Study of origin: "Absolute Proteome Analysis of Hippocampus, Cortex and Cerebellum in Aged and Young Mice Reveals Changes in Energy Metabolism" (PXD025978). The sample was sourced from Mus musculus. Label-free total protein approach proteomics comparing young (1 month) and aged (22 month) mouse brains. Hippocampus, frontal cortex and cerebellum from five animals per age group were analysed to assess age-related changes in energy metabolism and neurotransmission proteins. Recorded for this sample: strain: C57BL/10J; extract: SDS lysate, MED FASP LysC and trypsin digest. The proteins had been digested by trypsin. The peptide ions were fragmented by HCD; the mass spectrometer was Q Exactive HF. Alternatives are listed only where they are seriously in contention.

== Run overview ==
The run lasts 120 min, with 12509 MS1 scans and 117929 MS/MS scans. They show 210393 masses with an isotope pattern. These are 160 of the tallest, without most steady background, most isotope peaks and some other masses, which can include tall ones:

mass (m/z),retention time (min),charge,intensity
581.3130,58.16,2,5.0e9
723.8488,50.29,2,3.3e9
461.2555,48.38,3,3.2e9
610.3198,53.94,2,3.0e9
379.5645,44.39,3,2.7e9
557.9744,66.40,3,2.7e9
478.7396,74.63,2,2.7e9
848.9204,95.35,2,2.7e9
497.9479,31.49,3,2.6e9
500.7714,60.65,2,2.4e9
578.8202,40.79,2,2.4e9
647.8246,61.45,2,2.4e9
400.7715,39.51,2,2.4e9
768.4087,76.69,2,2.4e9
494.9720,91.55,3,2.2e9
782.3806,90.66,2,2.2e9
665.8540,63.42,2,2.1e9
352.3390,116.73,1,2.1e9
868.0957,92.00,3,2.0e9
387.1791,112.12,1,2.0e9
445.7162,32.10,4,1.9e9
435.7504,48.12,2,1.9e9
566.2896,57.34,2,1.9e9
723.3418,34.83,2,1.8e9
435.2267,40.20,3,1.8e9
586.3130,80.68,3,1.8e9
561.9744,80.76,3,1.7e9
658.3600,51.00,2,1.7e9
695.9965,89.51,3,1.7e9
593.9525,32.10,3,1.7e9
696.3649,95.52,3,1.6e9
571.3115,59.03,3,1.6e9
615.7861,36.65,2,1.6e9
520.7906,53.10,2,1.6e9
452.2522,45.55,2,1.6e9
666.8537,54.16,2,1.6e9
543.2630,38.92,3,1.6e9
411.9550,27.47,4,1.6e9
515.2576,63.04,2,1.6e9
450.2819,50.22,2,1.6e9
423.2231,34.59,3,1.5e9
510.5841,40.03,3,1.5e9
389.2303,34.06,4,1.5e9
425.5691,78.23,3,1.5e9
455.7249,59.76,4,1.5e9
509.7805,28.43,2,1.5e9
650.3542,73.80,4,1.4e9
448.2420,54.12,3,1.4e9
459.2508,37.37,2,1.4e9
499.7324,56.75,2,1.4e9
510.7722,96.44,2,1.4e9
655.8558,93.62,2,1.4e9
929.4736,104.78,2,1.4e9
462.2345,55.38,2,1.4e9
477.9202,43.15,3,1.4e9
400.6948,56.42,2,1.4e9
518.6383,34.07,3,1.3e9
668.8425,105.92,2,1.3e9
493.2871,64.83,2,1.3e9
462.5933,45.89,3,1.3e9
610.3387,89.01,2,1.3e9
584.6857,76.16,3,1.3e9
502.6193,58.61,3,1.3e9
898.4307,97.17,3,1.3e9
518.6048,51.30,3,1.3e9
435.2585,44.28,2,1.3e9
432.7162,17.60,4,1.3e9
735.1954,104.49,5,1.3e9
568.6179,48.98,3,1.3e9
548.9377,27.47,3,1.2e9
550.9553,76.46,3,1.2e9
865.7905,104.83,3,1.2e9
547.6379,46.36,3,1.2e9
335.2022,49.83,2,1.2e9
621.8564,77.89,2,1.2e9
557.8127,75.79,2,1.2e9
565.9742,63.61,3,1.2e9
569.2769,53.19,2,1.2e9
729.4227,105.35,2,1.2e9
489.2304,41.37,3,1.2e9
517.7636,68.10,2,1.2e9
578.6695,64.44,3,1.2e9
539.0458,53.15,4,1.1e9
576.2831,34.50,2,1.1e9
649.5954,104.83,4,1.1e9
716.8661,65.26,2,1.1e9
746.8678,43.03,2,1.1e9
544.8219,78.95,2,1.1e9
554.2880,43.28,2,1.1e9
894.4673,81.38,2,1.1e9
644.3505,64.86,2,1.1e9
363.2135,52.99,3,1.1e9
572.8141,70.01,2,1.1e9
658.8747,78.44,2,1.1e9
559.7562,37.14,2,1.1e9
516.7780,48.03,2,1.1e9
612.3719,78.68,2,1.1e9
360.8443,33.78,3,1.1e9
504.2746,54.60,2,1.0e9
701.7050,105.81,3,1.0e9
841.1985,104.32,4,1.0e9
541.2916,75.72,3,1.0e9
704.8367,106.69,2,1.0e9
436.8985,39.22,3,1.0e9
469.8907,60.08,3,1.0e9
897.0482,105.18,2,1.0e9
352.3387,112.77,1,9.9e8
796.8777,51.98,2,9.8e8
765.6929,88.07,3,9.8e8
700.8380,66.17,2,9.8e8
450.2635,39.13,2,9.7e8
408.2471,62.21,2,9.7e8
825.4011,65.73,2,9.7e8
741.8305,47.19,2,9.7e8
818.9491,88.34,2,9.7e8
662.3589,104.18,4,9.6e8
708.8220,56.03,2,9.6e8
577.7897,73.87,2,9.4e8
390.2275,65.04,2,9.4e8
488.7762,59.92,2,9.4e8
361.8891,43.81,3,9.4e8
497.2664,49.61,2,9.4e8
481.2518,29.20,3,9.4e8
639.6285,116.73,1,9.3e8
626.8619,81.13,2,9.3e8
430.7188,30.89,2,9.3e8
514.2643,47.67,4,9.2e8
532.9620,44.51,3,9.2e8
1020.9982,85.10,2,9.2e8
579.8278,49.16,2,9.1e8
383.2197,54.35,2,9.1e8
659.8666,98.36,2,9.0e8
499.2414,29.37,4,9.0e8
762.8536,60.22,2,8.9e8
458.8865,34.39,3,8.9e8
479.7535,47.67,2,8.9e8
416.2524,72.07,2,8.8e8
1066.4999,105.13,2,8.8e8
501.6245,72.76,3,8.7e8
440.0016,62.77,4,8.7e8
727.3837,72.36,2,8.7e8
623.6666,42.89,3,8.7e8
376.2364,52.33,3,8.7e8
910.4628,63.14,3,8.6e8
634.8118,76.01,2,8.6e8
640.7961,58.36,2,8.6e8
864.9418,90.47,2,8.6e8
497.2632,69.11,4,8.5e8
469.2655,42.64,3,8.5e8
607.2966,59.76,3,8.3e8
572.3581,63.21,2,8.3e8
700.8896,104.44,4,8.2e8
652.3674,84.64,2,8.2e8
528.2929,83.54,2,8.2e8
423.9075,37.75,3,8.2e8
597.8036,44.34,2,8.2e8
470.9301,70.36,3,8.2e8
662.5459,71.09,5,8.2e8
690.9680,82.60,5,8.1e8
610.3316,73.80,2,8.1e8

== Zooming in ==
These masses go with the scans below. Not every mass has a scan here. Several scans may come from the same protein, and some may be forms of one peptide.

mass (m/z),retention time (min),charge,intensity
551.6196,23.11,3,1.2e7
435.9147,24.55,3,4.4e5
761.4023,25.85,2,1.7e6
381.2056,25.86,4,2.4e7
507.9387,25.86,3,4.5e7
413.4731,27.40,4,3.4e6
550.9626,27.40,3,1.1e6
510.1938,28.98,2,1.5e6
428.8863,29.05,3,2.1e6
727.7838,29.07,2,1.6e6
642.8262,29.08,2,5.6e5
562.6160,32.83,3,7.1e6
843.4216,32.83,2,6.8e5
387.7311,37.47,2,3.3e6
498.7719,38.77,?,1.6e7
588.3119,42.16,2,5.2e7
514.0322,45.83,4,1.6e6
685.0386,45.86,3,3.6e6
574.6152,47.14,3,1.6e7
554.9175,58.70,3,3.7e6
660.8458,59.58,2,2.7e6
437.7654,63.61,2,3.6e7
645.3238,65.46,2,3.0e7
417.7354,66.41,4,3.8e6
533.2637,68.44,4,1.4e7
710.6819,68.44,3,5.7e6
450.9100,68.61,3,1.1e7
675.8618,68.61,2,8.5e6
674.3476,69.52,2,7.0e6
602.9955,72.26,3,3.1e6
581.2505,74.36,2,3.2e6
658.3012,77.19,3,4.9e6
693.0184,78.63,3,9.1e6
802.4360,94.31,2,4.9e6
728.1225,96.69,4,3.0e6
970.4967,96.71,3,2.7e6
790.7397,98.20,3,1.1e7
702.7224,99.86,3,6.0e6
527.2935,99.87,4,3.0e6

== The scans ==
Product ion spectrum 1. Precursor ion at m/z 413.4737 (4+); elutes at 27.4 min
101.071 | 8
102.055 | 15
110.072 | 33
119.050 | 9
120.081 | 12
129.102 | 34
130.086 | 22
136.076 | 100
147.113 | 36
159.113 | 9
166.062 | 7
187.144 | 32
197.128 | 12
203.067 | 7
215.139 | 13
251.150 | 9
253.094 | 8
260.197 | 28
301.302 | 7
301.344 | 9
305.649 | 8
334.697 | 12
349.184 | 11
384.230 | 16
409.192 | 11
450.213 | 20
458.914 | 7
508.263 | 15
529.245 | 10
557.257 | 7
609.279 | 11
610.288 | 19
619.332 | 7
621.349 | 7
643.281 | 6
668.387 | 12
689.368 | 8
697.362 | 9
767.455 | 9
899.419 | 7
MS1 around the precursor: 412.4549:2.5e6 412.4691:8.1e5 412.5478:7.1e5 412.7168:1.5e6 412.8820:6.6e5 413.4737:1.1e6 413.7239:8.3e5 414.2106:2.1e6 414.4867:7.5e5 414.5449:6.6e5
First choice: YLHDNQIVHRDIK - high
Assigned peaks: 147.11 y1, 260.20 y2, 668.39 y5, 334.70 y5^2, 767.46 y6, 384.23 y6^2, 619.33 y10^2, 458.91 y11^3, 529.25 b4, 643.28 b5, 129.10 y1-H2O, 130.09 y1-NH3, 251.15 internal LH, 253.09 internal HD, 409.19 internal HRD, 508.26 internal VHRD, 101.07 imm(Q), 110.07 imm(H), 136.08 imm(Y)

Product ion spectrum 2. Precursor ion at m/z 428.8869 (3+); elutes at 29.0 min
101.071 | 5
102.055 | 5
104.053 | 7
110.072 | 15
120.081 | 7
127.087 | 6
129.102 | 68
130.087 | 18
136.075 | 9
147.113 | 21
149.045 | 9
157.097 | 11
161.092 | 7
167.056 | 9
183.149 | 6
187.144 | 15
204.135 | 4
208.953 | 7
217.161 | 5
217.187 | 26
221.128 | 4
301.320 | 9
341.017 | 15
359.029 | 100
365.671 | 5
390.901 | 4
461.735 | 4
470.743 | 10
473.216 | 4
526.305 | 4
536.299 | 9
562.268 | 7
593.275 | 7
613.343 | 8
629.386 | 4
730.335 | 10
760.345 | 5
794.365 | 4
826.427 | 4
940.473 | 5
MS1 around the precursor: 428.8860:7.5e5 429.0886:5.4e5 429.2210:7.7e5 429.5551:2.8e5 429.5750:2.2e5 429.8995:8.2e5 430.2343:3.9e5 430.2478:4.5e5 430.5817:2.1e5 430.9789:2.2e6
First choice: GVTSPLHTDTEK - fairly high
Assigned peaks: 147.11 y1, 593.28 y5, 730.34 y6, 365.67 y6^2, 940.47 y8, 470.74 y8^2, 157.10 b2, 130.09 y1-NH3, 461.74 y8-H2O^2, 129.10 a2, 102.06 imm(E), 110.07 imm(H)

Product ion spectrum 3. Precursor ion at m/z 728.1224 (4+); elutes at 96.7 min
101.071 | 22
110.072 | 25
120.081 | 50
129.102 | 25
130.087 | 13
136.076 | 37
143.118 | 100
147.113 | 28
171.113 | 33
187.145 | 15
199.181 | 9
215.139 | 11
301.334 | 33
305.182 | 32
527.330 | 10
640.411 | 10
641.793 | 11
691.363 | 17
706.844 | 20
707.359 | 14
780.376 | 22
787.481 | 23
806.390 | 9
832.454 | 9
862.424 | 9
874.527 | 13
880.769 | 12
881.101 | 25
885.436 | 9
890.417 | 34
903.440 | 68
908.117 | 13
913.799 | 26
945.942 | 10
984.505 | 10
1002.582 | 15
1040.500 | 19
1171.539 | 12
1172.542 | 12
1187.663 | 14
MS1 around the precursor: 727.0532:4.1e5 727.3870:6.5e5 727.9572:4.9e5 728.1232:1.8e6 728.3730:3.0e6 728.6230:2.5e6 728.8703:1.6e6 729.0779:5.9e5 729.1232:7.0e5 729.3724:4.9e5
First choice: GIVTRLFSQQGYFLQMHPDGTIDGTK - high
Assigned peaks: 147.11 y1, 305.18 y3, 691.36 y7, 806.39 y8, 903.44 y9, 1040.50 y10, 1171.54 y11, 706.84 y13^2, 780.38 y14^2, 890.42 y16^2, 880.77 y23^3, 913.80 y24^3, 171.11 b2, 527.33 b5, 640.41 b6, 787.48 b7, 1002.58 b9, 1187.66 b11, 129.10 y1-H2O, 130.09 y1-NH3, 885.44 y9-H2O, 641.79 y12-NH3^2, 945.94 y17-NH3^2, 143.12 a2, 187.15 internal TI-CO, 215.14 internal TI, 101.07 imm(Q), 110.07 imm(H), 120.08 imm(F), 136.08 imm(Y), 881.10 y23^3 isotope, 1172.54 y11 isotope

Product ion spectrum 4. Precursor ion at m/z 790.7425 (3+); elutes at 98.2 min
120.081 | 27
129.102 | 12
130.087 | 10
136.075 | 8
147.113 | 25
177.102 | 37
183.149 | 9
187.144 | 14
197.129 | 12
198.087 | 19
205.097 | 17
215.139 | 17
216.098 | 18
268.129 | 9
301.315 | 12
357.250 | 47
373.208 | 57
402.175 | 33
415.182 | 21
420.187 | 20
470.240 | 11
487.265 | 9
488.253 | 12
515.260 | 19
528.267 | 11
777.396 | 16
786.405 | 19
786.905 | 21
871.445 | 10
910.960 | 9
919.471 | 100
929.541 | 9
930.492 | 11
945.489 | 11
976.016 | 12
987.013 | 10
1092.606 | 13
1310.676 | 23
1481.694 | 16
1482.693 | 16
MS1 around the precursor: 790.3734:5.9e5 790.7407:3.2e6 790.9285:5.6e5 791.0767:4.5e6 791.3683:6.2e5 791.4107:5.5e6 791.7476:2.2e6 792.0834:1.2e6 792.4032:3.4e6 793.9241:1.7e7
First choice: GFNTLPSTEISMYTLSRDPLK - fairly high
Assigned peaks: 147.11 y1, 357.25 y3, 929.54 y8, 1092.61 y9, 1310.68 y11, 919.47 y16^2, 976.02 y17^2, 205.10 b2, 420.19 b4, 129.10 y1-H2O, 130.09 y1-NH3, 910.96 y16-NH3^2, 402.18 b4-H2O, 515.26 b5-H2O, 177.10 a2, 187.14 internal TL-CO, 197.13 internal TL-H2O, 198.09 internal NT-H2O, 215.14 internal TL, 216.10 internal NT, 415.18 internal PSTE, 528.27 internal PSTEI, 120.08 imm(F), 136.08 imm(Y)

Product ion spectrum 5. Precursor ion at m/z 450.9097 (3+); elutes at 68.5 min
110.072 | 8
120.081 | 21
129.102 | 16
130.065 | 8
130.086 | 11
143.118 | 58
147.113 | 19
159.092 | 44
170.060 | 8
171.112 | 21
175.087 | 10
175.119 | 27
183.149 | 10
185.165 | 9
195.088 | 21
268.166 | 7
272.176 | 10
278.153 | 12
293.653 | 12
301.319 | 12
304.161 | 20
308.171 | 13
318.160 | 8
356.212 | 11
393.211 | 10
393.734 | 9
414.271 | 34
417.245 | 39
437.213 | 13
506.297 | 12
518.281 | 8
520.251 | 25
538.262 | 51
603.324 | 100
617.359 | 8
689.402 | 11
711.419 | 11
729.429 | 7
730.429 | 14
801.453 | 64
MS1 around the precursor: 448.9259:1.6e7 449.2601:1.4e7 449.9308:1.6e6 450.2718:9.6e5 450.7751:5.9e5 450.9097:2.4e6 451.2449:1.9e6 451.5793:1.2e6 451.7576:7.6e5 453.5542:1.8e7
First choice: GHLETPIWIER - high
Assigned peaks: 175.12 y1, 304.16 y2, 417.25 y3, 603.32 y4, 195.09 b2, 308.17 b3, 437.21 b4, 538.26 b5, 318.16 b6^2, 293.65 y4-NH3^2, 520.25 b5-H2O, 110.07 imm(H), 159.09 imm(W)

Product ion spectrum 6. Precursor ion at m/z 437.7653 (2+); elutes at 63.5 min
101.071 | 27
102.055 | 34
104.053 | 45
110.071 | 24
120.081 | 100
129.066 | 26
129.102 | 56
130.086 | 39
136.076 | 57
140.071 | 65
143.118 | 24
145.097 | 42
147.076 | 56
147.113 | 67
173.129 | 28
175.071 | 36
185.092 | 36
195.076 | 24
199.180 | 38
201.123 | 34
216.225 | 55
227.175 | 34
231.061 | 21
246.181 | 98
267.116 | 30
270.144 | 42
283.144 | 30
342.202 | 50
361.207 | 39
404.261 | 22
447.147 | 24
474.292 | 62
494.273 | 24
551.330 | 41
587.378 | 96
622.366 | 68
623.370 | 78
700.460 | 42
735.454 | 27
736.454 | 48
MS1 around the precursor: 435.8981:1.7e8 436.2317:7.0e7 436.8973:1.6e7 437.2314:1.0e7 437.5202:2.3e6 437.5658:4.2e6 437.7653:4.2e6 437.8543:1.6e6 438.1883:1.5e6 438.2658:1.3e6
First choice: SSILLDVK - high
Assigned peaks: 147.11 y1, 246.18 y2, 361.21 y3, 474.29 y4, 587.38 y5, 700.46 y6, 175.07 b2, 129.10 y1-H2O, 130.09 y1-NH3, 270.14 b3-H2O, 147.08 a2, 342.20 internal LLD

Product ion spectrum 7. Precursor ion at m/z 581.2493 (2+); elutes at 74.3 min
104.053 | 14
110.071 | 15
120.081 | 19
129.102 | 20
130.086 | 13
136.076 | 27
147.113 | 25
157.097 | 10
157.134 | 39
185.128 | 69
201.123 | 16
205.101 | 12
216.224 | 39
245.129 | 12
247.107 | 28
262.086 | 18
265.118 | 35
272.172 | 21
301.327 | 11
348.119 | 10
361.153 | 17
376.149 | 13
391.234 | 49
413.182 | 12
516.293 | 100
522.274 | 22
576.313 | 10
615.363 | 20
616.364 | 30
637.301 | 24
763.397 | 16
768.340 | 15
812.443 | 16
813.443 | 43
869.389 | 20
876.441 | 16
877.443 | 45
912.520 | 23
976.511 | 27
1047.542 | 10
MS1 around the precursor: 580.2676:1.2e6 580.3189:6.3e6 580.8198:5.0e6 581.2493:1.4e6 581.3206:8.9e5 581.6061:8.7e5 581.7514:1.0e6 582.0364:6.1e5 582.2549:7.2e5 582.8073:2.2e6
First choice: EYTMDMPFK - high
Assigned peaks: 147.11 y1, 391.23 y3, 522.27 y4, 637.30 y5, 768.34 y6, 869.39 y7, 129.10 y1-H2O, 130.09 y1-NH3, 376.15 b3-H2O, 265.12 a2, 104.05 imm(M), 120.08 imm(F), 136.08 imm(Y)

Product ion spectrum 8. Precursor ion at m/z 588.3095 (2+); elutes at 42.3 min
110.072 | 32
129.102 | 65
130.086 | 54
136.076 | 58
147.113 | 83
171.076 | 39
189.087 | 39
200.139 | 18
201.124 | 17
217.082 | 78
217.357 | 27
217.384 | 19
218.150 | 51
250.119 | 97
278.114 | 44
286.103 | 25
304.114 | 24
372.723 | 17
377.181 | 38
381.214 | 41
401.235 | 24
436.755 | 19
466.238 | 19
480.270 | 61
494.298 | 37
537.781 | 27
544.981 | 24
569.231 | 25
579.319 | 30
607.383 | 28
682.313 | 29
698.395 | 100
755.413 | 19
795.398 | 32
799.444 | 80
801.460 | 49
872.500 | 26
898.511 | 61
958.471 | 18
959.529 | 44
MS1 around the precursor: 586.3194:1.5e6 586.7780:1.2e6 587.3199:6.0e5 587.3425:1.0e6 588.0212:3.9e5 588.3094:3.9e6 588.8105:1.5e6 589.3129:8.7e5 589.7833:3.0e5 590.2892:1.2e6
First choice: TDSAGHILYAK - fairly high
Assigned peaks: 147.11 y1, 218.15 y2, 381.21 y3, 494.30 y4, 607.38 y5, 372.72 y6^2, 801.46 y7, 401.24 y7^2, 872.50 y8, 436.76 y8^2, 959.53 y9, 480.27 y9^2, 537.78 y10^2, 217.08 b2, 304.11 b3, 569.23 b6, 682.31 b7, 795.40 b8, 958.47 b9, 129.10 y1-H2O, 130.09 y1-NH3, 200.14 y2-H2O, 201.12 y2-NH3, 286.10 b3-H2O, 189.09 a2, 110.07 imm(H), 136.08 imm(Y)

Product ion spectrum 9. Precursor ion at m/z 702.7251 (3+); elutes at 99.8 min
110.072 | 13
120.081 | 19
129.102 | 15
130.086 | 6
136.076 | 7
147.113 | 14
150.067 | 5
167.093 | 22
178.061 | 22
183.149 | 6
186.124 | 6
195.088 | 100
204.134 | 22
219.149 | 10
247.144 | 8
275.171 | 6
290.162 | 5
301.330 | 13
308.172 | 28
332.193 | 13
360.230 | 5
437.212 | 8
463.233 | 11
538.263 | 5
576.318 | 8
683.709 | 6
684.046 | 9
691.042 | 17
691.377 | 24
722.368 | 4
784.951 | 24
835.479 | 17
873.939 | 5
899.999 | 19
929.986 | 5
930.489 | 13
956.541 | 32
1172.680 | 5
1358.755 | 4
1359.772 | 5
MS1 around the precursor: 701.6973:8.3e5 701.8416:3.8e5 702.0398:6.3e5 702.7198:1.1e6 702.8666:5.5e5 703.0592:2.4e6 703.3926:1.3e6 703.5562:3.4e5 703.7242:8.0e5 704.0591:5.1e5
Against scan 5, the neutral mass is about 755.45 Da heavier. Shared peaks include scan 5's b2, b3, b4 and b5. Moved by the same mass: scan 5's y3 to 1172.68 (y11 here), y4 to 1358.76 (y12 here).
First choice: GHLETPIWIERVVIMGAGK - high
Assigned peaks: 147.11 y1, 204.13 y2, 275.17 y3, 332.19 y4, 463.23 y5, 576.32 y6, 1172.68 y11, 1358.76 y12, 784.95 y14^2, 835.48 y15^2, 900.00 y16^2, 956.54 y17^2, 195.09 b2, 308.17 b3, 437.21 b4, 538.26 b5, 129.10 y1-H2O, 130.09 y1-NH3, 186.12 y2-H2O, 290.16 b3-H2O, 167.09 a2, 110.07 imm(H)

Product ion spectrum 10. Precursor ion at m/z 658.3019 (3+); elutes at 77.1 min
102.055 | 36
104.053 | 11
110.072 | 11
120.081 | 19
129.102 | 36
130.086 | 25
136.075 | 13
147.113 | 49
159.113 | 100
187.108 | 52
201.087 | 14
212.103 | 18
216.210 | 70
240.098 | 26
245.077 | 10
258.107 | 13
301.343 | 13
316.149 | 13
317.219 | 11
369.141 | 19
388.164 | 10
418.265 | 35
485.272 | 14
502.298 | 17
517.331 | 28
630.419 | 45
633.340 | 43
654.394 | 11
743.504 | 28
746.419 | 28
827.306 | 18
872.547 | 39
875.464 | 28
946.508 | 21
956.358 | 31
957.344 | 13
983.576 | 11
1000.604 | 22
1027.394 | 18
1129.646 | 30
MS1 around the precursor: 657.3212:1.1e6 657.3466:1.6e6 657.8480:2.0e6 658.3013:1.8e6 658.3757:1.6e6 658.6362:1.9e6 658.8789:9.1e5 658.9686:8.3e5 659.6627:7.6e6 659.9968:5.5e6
First choice: unknown

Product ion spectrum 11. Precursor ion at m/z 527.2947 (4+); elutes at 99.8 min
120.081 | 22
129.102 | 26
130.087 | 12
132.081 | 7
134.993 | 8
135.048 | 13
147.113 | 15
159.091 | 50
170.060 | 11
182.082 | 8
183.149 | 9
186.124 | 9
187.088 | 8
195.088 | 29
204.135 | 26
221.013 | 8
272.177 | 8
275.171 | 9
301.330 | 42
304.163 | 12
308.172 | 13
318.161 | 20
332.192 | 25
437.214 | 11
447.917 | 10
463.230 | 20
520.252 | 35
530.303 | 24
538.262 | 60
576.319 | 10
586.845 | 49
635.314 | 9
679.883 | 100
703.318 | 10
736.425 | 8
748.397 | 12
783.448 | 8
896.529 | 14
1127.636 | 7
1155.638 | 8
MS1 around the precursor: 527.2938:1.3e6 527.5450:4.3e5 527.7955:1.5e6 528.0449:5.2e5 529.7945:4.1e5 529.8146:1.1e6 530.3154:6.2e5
The same neutral mass as scan 9, in a different charge state and at about the same time. Shared peaks include that scan's b4, b5, y1, y2, y3, y4, y5 and y6.
First choice: GHLETPIWIERVVIMGAGK - high
Assigned peaks: 147.11 y1, 204.14 y2, 275.17 y3, 332.19 y4, 463.23 y5, 576.32 y6, 530.30 y10^2, 586.85 y11^2, 679.88 y12^2, 736.43 y13^2, 195.09 b2, 308.17 b3, 437.21 b4, 538.26 b5, 635.31 b6, 318.16 b6^2, 748.40 b7, 129.10 y1-H2O, 130.09 y1-NH3, 186.12 y2-H2O, 520.25 b5-H2O, 159.09 imm(W)

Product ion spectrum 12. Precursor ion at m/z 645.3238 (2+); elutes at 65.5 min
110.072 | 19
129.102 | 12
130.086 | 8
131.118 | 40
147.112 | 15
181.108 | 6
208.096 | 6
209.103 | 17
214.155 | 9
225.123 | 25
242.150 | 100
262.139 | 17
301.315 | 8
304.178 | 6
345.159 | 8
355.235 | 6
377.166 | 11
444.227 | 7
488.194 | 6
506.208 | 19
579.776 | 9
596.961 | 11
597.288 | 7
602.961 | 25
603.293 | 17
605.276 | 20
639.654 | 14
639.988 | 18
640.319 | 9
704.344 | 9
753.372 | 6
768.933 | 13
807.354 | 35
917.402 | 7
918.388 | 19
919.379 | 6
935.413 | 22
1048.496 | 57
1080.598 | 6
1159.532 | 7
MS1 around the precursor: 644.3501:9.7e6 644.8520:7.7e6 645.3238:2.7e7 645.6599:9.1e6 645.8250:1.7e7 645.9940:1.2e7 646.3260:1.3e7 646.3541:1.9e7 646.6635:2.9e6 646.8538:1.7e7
First choice: LQIQCVVEDDK - high
Assigned peaks: 147.11 y1, 262.14 y2, 377.17 y3, 506.21 y4, 605.28 y5, 704.34 y6, 807.35 y7, 935.41 y8, 1048.50 y9, 242.15 b2, 355.24 b3, 129.10 y1-H2O, 130.09 y1-NH3, 488.19 y4-H2O, 917.40 y8-H2O, 918.39 y8-NH3, 1159.53 y10-NH3, 579.78 y10-H2O^2, 225.12 b2-NH3, 214.16 a2, 345.16 internal IQC, 444.23 internal IQCV

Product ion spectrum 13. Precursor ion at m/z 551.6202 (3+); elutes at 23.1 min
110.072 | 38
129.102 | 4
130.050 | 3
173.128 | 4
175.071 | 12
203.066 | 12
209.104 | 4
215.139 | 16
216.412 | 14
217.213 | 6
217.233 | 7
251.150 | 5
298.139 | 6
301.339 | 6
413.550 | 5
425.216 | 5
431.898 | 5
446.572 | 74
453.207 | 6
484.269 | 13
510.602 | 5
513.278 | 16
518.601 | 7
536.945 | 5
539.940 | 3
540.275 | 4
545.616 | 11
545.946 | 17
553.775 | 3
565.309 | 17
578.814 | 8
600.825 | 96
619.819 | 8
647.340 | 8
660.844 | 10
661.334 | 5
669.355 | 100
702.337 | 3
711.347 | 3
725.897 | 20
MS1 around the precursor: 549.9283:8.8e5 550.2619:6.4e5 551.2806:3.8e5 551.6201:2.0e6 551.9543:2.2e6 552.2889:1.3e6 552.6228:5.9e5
First choice: DSLHANTANRRTTPV - fairly high
Assigned peaks: 215.14 y2, 565.31 y10^2, 600.83 y11^2, 669.36 y12^2, 446.57 y12^3, 725.90 y13^2, 484.27 y13^3, 513.28 y14^3, 203.07 b2, 453.21 b4, 660.84 y12-NH3^2, 298.14 b3-H2O, 711.35 b13-NH3^2, 175.07 a2, 425.22 a4, 545.62 precursor-H2O^3, 545.95 precursor-NH3^3, 209.10 internal HA, 251.15 internal LH, 110.07 imm(H)

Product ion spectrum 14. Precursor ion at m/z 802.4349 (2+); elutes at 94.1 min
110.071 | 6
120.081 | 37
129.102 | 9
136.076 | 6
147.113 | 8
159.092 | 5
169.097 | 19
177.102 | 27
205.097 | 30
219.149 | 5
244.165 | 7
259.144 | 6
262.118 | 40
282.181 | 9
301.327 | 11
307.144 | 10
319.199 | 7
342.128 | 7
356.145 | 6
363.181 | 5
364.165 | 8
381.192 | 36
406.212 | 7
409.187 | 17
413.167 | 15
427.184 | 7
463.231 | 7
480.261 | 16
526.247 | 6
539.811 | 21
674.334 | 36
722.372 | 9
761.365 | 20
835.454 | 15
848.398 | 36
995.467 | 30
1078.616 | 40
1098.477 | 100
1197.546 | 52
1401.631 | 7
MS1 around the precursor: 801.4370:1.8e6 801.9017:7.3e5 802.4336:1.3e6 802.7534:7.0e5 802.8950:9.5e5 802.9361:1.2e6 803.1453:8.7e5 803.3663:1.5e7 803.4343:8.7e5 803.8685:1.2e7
First choice: DEPALPPEGELVLPK - fairly high
Assigned peaks: 147.11 y1, 244.17 y2, 1078.62 y10, 539.81 y10^2, 342.13 b3, 413.17 b4, 526.25 b5, 129.10 y1-H2O
Likely co-fragmented peptide: GFGFVCFSSPEEATK (2+, m/z 803.37): 205.10 b2, 262.12 b3, 319.20 y3, 409.19 b4, 674.33 y6, 761.37 y7, 848.40 y8, 995.47 y9, 1098.48 y10, 1197.55 y11, 1401.63 y13

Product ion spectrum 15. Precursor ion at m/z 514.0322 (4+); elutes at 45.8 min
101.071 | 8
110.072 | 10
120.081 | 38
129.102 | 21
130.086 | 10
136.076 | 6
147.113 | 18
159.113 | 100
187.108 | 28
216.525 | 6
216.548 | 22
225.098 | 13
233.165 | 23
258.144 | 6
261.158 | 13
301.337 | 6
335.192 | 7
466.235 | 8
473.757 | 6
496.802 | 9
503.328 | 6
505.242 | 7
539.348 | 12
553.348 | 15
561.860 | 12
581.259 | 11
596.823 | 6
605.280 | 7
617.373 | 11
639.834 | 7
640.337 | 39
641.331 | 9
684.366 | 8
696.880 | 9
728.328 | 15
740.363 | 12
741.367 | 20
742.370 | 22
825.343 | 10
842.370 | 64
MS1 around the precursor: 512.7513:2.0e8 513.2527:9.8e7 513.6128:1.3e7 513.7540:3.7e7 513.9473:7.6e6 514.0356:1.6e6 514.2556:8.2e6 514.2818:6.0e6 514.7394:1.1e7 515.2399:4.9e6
First choice: VRALPERIGLQSQEEAEK - fairly high
Assigned peaks: 147.11 y1, 605.28 y5, 496.80 b9^2, 553.35 b10^2, 617.37 b11^2, 129.10 y1-H2O, 130.09 y1-NH3, 258.14 y2-H2O, 120.08 b2-NH3^2, 101.07 imm(Q)
Likely co-fragmented peptide: SVNFDMTSK (2+, m/z 514.74): 187.11 b2, 335.19 y3, 466.24 y4, 581.26 y5, 728.33 y6, 842.37 y7

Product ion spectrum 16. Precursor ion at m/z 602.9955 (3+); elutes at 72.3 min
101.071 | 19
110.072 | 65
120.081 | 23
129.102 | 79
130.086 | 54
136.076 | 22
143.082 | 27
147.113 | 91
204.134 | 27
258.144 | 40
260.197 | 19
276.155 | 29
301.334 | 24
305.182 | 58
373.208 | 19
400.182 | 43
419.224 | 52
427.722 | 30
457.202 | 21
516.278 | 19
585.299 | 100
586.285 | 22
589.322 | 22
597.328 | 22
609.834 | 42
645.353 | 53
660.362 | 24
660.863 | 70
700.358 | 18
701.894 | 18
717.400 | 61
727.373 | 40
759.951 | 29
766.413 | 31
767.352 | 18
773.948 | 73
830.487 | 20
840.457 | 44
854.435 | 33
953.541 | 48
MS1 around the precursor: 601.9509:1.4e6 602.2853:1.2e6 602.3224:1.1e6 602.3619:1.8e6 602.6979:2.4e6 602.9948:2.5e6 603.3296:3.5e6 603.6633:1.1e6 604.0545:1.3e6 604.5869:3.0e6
First choice: ERELQALLHQAIEEK - high
Assigned peaks: 147.11 y1, 276.16 y2, 589.32 y5, 854.44 y7, 427.72 y7^2, 727.37 b6, 840.46 b7, 953.54 b8, 609.83 b10^2, 645.35 b11^2, 701.89 b12^2, 766.41 b13^2, 129.10 y1-H2O, 130.09 y1-NH3, 258.14 y2-H2O, 101.07 imm(Q), 110.07 imm(H)

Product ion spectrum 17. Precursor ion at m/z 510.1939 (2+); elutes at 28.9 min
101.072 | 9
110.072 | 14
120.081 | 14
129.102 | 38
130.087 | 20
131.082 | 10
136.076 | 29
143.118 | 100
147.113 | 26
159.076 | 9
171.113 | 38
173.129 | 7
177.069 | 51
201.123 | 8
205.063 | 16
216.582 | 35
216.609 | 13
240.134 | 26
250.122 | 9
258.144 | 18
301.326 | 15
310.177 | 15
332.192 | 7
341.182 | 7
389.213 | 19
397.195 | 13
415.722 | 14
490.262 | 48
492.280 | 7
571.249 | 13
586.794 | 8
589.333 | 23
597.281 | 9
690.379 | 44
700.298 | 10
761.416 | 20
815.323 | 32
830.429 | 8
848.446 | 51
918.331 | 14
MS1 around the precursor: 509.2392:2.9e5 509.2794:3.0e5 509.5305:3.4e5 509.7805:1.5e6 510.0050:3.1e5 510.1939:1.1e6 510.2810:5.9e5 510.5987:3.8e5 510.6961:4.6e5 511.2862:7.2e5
First choice: TCDESSFCK - high
Assigned peaks: 147.11 y1, 250.12 y2, 397.20 y3, 571.25 y5, 700.30 y6, 815.32 y7, 918.33 y8, 205.06 b2, 129.10 y1-H2O, 130.09 y1-NH3, 177.07 a2, 120.08 imm(F)
Likely co-fragmented peptide: GLSATVTGGQK (2+, m/z 509.78): 171.11 b2, 258.14 b3, 332.19 y3, 389.21 y4, 490.26 y5, 589.33 y6, 690.38 y7, 761.42 y8, 848.45 y9

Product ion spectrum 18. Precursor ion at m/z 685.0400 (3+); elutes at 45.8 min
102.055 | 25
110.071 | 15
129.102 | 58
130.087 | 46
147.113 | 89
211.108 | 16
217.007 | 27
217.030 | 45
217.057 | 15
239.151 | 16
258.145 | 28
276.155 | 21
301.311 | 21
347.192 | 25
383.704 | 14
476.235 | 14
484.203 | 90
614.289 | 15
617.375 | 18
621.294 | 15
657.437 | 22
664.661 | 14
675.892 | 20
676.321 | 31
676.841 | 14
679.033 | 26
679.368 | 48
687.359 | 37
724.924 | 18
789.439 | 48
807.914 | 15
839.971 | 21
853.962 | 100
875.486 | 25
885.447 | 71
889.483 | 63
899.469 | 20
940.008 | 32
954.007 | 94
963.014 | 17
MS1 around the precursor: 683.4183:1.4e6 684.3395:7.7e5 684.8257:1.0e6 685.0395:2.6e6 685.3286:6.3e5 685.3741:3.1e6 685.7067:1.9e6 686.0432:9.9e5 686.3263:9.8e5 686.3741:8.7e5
First choice: VRALPERIGLQSQEEAEK - fairly high
Assigned peaks: 147.11 y1, 276.16 y2, 347.19 y3, 476.24 y4, 899.47 y16^2, 617.38 b11^2, 724.92 b13^2, 789.44 b14^2, 853.96 b15^2, 889.48 b16^2, 954.01 b17^2, 129.10 y1-H2O, 130.09 y1-NH3, 258.15 y2-H2O, 239.15 b2-NH3, 679.03 precursor-H2O^3, 679.37 precursor-NH3^3, 102.06 imm(E)

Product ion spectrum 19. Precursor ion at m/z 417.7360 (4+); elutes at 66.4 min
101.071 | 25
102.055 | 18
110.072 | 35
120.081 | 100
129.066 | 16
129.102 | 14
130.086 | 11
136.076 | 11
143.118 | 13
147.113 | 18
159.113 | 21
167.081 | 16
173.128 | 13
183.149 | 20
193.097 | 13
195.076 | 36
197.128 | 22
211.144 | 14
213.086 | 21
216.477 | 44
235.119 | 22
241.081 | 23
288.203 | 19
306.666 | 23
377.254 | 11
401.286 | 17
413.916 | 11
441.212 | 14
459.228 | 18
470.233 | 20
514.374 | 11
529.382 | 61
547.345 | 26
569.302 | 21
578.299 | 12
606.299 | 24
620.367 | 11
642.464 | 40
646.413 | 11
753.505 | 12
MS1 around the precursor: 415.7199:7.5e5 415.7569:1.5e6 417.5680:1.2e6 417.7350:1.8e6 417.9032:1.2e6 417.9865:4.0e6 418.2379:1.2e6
First choice: EEGIHQGFQLLLRK - fairly high
Assigned peaks: 147.11 y1, 529.38 y4, 642.46 y5, 620.37 y10^2, 413.92 y10^3, 129.10 y1-H2O, 130.09 y1-NH3, 753.51 y6-NH3, 377.25 y6-NH3^2, 241.08 b2-H2O, 102.06 a1, 101.07 imm(Q), 110.07 imm(H), 120.08 imm(F)

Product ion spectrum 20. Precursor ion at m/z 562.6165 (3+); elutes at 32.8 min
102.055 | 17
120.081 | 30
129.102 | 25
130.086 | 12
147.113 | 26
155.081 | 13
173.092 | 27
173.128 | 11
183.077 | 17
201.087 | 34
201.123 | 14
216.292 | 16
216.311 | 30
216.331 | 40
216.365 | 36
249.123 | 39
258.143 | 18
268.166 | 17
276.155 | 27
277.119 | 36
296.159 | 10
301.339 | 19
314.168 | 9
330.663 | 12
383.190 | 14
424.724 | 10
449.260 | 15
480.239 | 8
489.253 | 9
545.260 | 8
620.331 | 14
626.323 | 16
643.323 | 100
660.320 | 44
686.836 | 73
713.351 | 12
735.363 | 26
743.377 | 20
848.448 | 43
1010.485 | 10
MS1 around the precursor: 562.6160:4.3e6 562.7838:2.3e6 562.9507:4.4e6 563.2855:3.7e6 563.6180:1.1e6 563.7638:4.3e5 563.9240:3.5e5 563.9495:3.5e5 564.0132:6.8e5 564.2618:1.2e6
First choice: EAISPGRSVEPSAEEK - fairly high
Assigned peaks: 147.11 y1, 276.16 y2, 660.32 y6, 330.66 y6^2, 643.32 y12^2, 686.84 y13^2, 743.38 y14^2, 201.09 b2, 314.17 b3, 129.10 y1-H2O, 130.09 y1-NH3, 258.14 y2-H2O, 545.26 y5-H2O, 183.08 b2-H2O, 296.16 b3-H2O, 383.19 b4-H2O, 480.24 b5-H2O, 102.06 a1, 173.09 a2, 155.08 internal PG, 173.13 internal IS-CO, 201.12 internal IS, 626.32 internal PGRSVE

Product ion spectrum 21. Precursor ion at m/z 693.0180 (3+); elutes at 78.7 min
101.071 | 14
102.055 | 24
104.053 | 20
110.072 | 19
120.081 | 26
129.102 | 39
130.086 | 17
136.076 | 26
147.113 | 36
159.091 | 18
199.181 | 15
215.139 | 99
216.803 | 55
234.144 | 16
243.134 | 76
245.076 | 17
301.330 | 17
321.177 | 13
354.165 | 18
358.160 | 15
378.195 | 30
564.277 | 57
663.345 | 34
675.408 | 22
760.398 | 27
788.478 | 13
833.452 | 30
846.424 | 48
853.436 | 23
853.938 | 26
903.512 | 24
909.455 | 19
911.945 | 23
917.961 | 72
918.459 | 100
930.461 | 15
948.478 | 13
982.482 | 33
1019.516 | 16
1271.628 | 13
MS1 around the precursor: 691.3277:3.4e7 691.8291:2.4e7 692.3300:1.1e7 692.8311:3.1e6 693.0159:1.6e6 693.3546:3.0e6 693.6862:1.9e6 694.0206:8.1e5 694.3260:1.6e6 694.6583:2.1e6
First choice: LEECVRSIQADGLVWGSSK - high
Assigned peaks: 147.11 y1, 234.14 y2, 321.18 y3, 378.20 y4, 564.28 y5, 663.35 y6, 833.45 y8, 948.48 y9, 1019.52 y10, 853.44 y16^2, 917.96 y17^2, 982.48 y18^2, 243.13 b2, 129.10 y1-H2O, 130.09 y1-NH3, 354.17 b3-H2O, 215.14 a2, 101.07 imm(Q), 102.06 imm(E), 159.09 imm(W), 853.94 y16^2 isotope, 918.46 y17^2 isotope

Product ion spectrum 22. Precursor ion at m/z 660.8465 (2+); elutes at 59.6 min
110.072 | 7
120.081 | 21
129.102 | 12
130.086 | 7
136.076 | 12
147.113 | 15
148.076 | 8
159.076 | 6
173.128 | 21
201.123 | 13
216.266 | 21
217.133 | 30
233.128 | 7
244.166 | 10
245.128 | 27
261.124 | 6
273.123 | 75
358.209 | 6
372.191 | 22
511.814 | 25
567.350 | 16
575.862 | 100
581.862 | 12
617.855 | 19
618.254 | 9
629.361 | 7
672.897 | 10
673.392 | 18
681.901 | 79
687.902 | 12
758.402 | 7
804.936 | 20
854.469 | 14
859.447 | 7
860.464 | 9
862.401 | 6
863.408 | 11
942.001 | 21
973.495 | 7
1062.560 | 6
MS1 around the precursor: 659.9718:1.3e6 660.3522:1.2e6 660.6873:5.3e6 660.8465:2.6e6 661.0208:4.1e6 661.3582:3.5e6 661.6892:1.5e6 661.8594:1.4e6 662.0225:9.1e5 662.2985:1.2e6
First choice: SLFNTETAVNPK - high
Assigned peaks: 147.11 y1, 244.17 y2, 358.21 y3, 629.36 y6, 758.40 y7, 859.45 y8, 973.50 y9, 201.12 b2, 129.10 y1-H2O, 130.09 y1-NH3, 173.13 a2, 120.08 imm(F)

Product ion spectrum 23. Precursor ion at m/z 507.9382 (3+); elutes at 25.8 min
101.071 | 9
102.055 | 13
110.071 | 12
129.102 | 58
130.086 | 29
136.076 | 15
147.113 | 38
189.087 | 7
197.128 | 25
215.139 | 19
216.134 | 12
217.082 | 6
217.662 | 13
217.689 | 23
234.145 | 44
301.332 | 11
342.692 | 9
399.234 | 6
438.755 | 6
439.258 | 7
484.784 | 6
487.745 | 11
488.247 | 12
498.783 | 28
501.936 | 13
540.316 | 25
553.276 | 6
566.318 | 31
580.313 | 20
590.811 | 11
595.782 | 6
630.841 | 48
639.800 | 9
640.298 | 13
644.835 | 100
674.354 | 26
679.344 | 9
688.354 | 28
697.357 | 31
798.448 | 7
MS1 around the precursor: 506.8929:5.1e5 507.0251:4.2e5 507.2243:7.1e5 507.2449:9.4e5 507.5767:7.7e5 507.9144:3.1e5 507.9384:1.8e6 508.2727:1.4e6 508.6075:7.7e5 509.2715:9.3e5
First choice: LREERLAQYESK - high
Assigned peaks: 147.11 y1, 234.15 y2, 399.23 b3, 342.69 b5^2, 498.78 b8^2, 580.31 b9^2, 644.84 b10^2, 688.35 b11^2, 129.10 y1-H2O, 130.09 y1-NH3, 216.13 y2-H2O, 679.34 b11-H2O^2, 501.94 precursor-H2O^3, 189.09 internal ES-CO, 217.08 internal ES, 101.07 imm(Q), 102.06 imm(E), 136.08 imm(Y)

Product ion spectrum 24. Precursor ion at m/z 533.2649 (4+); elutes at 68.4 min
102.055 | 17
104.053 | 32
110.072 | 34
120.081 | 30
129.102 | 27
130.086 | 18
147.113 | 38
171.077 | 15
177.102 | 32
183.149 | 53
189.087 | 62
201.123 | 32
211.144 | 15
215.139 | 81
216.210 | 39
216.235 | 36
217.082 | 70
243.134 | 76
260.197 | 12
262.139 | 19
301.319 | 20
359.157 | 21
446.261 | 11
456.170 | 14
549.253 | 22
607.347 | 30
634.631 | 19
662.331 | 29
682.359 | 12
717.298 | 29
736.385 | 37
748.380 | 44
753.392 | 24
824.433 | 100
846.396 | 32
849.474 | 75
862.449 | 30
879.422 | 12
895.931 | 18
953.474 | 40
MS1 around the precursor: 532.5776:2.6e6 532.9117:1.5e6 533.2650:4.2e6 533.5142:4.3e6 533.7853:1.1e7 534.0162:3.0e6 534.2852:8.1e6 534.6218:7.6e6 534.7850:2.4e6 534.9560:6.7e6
First choice: PIEVCMYREPSLHEIGEK - fairly high
Assigned peaks: 147.11 y1, 446.26 y4, 846.40 y14^2, 895.93 y15^2, 211.14 b2, 129.10 y1-H2O, 130.09 y1-NH3, 183.15 a2, 102.06 imm(E), 104.05 imm(M), 110.07 imm(H)

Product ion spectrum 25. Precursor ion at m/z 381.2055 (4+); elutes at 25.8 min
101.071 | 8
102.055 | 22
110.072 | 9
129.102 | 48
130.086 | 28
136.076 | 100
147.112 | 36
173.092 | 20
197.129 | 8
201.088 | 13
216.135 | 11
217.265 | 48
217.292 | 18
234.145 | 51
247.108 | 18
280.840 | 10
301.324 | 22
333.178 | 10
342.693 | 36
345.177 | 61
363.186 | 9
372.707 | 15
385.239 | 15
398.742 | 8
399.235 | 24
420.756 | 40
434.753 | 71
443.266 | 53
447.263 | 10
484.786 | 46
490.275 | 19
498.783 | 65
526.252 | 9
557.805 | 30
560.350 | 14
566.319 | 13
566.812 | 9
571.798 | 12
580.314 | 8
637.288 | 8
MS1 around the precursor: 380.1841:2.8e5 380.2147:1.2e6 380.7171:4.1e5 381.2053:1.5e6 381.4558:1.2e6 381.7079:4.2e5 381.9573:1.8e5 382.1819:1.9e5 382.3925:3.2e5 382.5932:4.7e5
The same neutral mass as scan 23, at another charge and at about the same time. Shared peaks include that scan's b3, b5^2, b8^2, b9^2, y1 and y2.
First choice: LREERLAQYESK - high
Assigned peaks: 147.11 y1, 234.15 y2, 363.19 y3, 526.25 y4, 399.24 b3, 342.69 b5^2, 434.75 b7^2, 498.78 b8^2, 580.31 b9^2, 129.10 y1-H2O, 130.09 y1-NH3, 216.14 y2-H2O, 345.18 y3-H2O, 173.09 y3-H2O^2, 637.29 y5-NH3, 490.28 b8-NH3^2, 571.80 b9-NH3^2, 101.07 imm(Q), 102.06 imm(E), 136.08 imm(Y)

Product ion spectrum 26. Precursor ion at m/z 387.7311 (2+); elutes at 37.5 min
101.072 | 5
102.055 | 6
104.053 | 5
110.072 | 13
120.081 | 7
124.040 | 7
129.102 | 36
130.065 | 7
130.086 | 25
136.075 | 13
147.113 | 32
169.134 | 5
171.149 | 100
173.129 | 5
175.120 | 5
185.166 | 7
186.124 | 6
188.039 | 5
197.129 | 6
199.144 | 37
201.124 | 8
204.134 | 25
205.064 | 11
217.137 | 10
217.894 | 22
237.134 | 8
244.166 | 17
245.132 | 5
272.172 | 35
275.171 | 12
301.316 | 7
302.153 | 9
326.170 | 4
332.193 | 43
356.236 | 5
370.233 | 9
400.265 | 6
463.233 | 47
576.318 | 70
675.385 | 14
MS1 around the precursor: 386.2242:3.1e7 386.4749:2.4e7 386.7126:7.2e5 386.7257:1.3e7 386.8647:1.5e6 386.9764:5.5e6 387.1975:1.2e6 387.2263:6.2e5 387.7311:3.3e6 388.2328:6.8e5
Relative to scan 11, the neutral mass is about 1331.70 Da lighter. Shared peaks include scan 11's y1, y2, y3, y4, y5 and y6.
First choice: VVIMGAGK - high
Assigned peaks: 147.11 y1, 204.13 y2, 275.17 y3, 332.19 y4, 463.23 y5, 576.32 y6, 675.39 y7, 199.14 b2, 129.10 y1-H2O, 130.09 y1-NH3, 186.12 y2-H2O, 171.15 a2, 217.14 internal IM-CO, 245.13 internal IM, 302.15 internal IMG, 104.05 imm(M)

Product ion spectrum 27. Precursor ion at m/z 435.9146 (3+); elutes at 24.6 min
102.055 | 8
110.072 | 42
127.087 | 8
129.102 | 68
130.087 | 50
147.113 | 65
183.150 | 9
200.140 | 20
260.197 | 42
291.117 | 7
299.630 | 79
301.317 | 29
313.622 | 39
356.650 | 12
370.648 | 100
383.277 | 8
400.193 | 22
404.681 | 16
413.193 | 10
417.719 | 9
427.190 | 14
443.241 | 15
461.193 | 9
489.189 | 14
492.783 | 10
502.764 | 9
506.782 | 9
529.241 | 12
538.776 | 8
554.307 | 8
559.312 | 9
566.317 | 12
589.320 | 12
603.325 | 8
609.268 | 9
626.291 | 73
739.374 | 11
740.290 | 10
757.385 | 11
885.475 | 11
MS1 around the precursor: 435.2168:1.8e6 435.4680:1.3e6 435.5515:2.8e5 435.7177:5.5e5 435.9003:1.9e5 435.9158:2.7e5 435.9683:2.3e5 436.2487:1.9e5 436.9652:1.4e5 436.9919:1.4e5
First choice: RLIEQSREFK - medium
Assigned peaks: 147.11 y1, 383.28 b3, 506.78 b8^2, 129.10 y1-H2O, 130.09 y1-NH3, 566.32 y9-H2O^2, 127.09 b2-NH3^2, 102.06 imm(E)

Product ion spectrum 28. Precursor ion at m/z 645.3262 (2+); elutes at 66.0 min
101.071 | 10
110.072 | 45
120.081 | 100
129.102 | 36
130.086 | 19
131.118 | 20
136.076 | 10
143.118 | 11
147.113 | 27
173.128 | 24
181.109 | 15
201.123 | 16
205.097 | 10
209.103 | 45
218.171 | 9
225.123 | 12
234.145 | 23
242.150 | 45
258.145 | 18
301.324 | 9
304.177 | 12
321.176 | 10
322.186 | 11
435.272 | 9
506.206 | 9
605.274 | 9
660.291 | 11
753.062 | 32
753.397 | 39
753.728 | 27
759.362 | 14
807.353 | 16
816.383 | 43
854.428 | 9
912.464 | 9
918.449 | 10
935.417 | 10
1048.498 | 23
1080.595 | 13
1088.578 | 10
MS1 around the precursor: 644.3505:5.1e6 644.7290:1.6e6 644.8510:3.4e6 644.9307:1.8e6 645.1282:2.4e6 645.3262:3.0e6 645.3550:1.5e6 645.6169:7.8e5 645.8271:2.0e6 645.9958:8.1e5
The same precursor as scan 12. The peaks in common include that scan's b2, y1, y4, y5, y7, y8 and y9.
First choice: LQIQCVVEDDK - high
Assigned peaks: 147.11 y1, 506.21 y4, 605.27 y5, 807.35 y7, 935.42 y8, 1048.50 y9, 242.15 b2, 129.10 y1-H2O, 130.09 y1-NH3, 225.12 b2-NH3, 101.07 imm(Q)

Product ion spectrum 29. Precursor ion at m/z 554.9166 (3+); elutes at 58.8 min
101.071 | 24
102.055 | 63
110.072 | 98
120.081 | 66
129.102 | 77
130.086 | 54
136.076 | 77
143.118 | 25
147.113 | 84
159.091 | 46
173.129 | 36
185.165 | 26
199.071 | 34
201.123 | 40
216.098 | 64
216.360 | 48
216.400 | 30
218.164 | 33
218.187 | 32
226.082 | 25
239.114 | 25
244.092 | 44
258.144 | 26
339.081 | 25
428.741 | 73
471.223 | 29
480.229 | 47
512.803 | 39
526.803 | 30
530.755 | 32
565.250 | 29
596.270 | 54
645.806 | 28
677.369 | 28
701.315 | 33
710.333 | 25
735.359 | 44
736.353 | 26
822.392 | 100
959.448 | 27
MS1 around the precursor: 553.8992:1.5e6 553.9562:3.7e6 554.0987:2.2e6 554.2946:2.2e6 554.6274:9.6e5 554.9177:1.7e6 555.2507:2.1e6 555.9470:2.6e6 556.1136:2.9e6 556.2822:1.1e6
First choice: NEEVMTHSGLWRTC - high
Assigned peaks: 565.25 y4, 735.36 y6, 822.39 y7, 959.45 y8, 480.23 y8^2, 530.76 y9^2, 596.27 y10^2, 645.81 y11^2, 710.33 y12^2, 244.09 b2, 471.22 y8-H2O^2, 701.32 y12-H2O^2, 226.08 b2-H2O, 216.10 a2, 239.11 internal TH, 258.14 internal SGL, 102.06 imm(E), 110.07 imm(H), 159.09 imm(W)

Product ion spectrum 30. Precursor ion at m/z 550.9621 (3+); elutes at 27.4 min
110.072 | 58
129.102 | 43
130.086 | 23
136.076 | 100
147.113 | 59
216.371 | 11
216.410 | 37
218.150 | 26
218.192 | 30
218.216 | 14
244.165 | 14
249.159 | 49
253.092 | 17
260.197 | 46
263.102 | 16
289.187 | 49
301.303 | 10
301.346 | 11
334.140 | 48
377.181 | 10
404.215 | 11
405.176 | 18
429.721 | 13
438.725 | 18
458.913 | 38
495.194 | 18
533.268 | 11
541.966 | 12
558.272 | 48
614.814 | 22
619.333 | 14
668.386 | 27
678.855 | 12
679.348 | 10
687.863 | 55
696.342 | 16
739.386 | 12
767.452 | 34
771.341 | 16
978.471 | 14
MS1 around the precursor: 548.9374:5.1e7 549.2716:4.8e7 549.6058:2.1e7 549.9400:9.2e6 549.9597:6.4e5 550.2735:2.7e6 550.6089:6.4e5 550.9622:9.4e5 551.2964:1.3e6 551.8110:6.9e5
Same neutral mass as scan 1, in a different charge state and at about the same time. Recurring here: that scan's y1, y2, y5, y6, y10^2 and y11^3.
First choice: YLHDNQIVHRDIK - high
Assigned peaks: 147.11 y1, 260.20 y2, 668.39 y5, 767.45 y6, 619.33 y10^2, 687.86 y11^2, 458.91 y11^3, 771.34 b6, 696.34 b11^2, 129.10 y1-H2O, 130.09 y1-NH3, 678.86 y11-H2O^2, 679.35 y11-NH3^2, 249.16 a2, 253.09 internal HD, 495.19 internal HDNQ, 110.07 imm(H), 136.08 imm(Y)

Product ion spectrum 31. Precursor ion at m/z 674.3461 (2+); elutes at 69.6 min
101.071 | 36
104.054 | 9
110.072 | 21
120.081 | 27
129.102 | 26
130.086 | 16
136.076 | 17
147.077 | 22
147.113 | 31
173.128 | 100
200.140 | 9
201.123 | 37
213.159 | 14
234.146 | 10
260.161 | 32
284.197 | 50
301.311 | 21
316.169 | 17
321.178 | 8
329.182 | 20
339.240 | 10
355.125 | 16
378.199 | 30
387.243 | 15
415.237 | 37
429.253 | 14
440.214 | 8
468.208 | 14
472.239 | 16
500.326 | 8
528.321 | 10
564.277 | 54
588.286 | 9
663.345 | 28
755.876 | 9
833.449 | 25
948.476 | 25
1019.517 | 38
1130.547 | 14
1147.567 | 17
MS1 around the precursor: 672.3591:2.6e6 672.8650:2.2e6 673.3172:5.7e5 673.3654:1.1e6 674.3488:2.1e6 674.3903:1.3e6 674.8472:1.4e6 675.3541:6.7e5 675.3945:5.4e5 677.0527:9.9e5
Compared with scan 21, this peptide measures about 729.35 Da lighter. The peaks in common include that scan's y2, y3, y4, y5, y6, y8, y9 and y10.
First choice: SIQADGLVWGSSK - high
Assigned peaks: 147.11 y1, 234.15 y2, 321.18 y3, 378.20 y4, 564.28 y5, 663.35 y6, 833.45 y8, 948.48 y9, 1019.52 y10, 1147.57 y11, 201.12 b2, 329.18 b3, 129.10 y1-H2O, 130.09 y1-NH3, 1130.55 y11-NH3, 173.13 a2, 213.16 internal LV, 101.07 imm(Q)

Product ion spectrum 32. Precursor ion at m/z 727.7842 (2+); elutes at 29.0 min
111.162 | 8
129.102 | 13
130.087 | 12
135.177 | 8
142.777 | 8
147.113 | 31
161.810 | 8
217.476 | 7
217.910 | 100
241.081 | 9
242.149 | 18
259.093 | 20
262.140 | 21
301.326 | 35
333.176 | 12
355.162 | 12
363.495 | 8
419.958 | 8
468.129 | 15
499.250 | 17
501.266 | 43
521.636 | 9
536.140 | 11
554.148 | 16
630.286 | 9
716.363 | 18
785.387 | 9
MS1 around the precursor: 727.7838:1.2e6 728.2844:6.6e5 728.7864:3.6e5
First choice: unknown

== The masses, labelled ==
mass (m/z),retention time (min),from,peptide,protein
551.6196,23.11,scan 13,DSLHANTANRRTTPV,Cacng2
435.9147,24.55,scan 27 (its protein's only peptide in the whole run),RLIEQSREFK (uncertain),"Cux1, if the peptide is right (rests on one peptide)"
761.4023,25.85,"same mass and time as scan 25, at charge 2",LREERLAQYESK,Eef1b
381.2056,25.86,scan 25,LREERLAQYESK,Eef1b
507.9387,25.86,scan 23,LREERLAQYESK,Eef1b
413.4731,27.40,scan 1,YLHDNQIVHRDIK,Map3k5
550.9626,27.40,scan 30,YLHDNQIVHRDIK,Map3k5
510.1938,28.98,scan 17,TCDESSFCK,Ganab
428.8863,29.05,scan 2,GVTSPLHTDTEK,Nhsl2
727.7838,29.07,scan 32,unknown,-
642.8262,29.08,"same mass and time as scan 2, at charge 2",GVTSPLHTDTEK,Nhsl2
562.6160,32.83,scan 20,EAISPGRSVEPSAEEK,Nhsl2
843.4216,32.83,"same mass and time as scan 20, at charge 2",EAISPGRSVEPSAEEK,Nhsl2
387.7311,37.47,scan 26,VVIMGAGK,Ganab
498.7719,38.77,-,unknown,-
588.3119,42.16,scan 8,TDSAGHILYAK,Tmed10
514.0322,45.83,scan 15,VRALPERIGLQSQEEAEK,Nhsl2
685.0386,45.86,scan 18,VRALPERIGLQSQEEAEK,Nhsl2
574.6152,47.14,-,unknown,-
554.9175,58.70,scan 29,NEEVMTHSGLWRTC,Cacng2 (or a close relative)
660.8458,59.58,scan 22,SLFNTETAVNPK,Nhsl2
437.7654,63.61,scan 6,SSILLDVK,Eef1b (or a close relative)
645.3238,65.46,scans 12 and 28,LQIQCVVEDDK,Eef1b (or a close relative)
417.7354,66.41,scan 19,EEGIHQGFQLLLRK,Serpinb9
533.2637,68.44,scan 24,PIEVCMYREPSLHEIGEK,Fgf12
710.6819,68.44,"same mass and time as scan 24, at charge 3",PIEVCMYREPSLHEIGEK,Fgf12
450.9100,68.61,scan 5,GHLETPIWIER,Ganab
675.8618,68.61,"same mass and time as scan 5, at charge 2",GHLETPIWIER,Ganab
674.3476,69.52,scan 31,SIQADGLVWGSSK,Eef1b
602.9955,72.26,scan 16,ERELQALLHQAIEEK,Map3k5
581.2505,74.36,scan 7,EYTMDMPFK,Serpinb9
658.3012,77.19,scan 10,unknown,-
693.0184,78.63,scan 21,LEECVRSIQADGLVWGSSK,Eef1b
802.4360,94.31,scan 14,DEPALPPEGELVLPK,Nhsl2
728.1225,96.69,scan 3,GIVTRLFSQQGYFLQMHPDGTIDGTK,Fgf12
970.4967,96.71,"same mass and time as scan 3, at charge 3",GIVTRLFSQQGYFLQMHPDGTIDGTK,Fgf12
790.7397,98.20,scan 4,GFNTLPSTEISMYTLSRDPLK,Cacng2
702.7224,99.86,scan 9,GHLETPIWIERVVIMGAGK,Ganab
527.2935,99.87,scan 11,GHLETPIWIERVVIMGAGK,Ganab

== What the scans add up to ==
- Scans 1, 16 and 30: 2 peptides of Mitogen-activated protein kinase kinase kinase 5 (Map3k5, O35099). These scans cover residues 800-812 and 1270-1284 of its 1380 residues.
- Scans 2, 14, 15, 18, 20 and 22: 5 peptides of NHS-like protein 2 (Nhsl2, B1AXH1). These scans cover residues 265-276, 579-593, 972-989 and 1052-1079 of its 1219 residues.
- Scans 3 and 24: 2 peptides of Fibroblast growth factor 12 (Fgf12, P61329). These scans cover residues 72-97 and 202-219 of its 243 residues.
- Scans 4, 13 and 29: 3 peptides of Voltage-dependent calcium channel gamma-2 subunit (Cacng2, O88602). These scans cover residues 54-67, 259-279 and 309-323 of its 323 residues. 1 of the peptides could also come from a close relative.
- Scans 5, 9, 11, 17 and 26: 4 peptides of Neutral alpha-glucosidase AB (Ganab, Q8BHN3). These scans cover residues 40-48 and 881-899 of its 944 residues.
- Scans 6, 12, 21, 23, 25, 28 and 31: 5 peptides of Elongation factor 1-beta (Eef1b, O70251). These scans cover residues 118-129, 140-147, 158-176 and 187-197 of its 225 residues. 2 of the peptides could also come from a close relative.
- Scans 7 and 19: 2 peptides of Leukocyte elastase inhibitor (Serpinb9, O08797). These scans cover residues 63-76 and 178-186 of its 374 residues.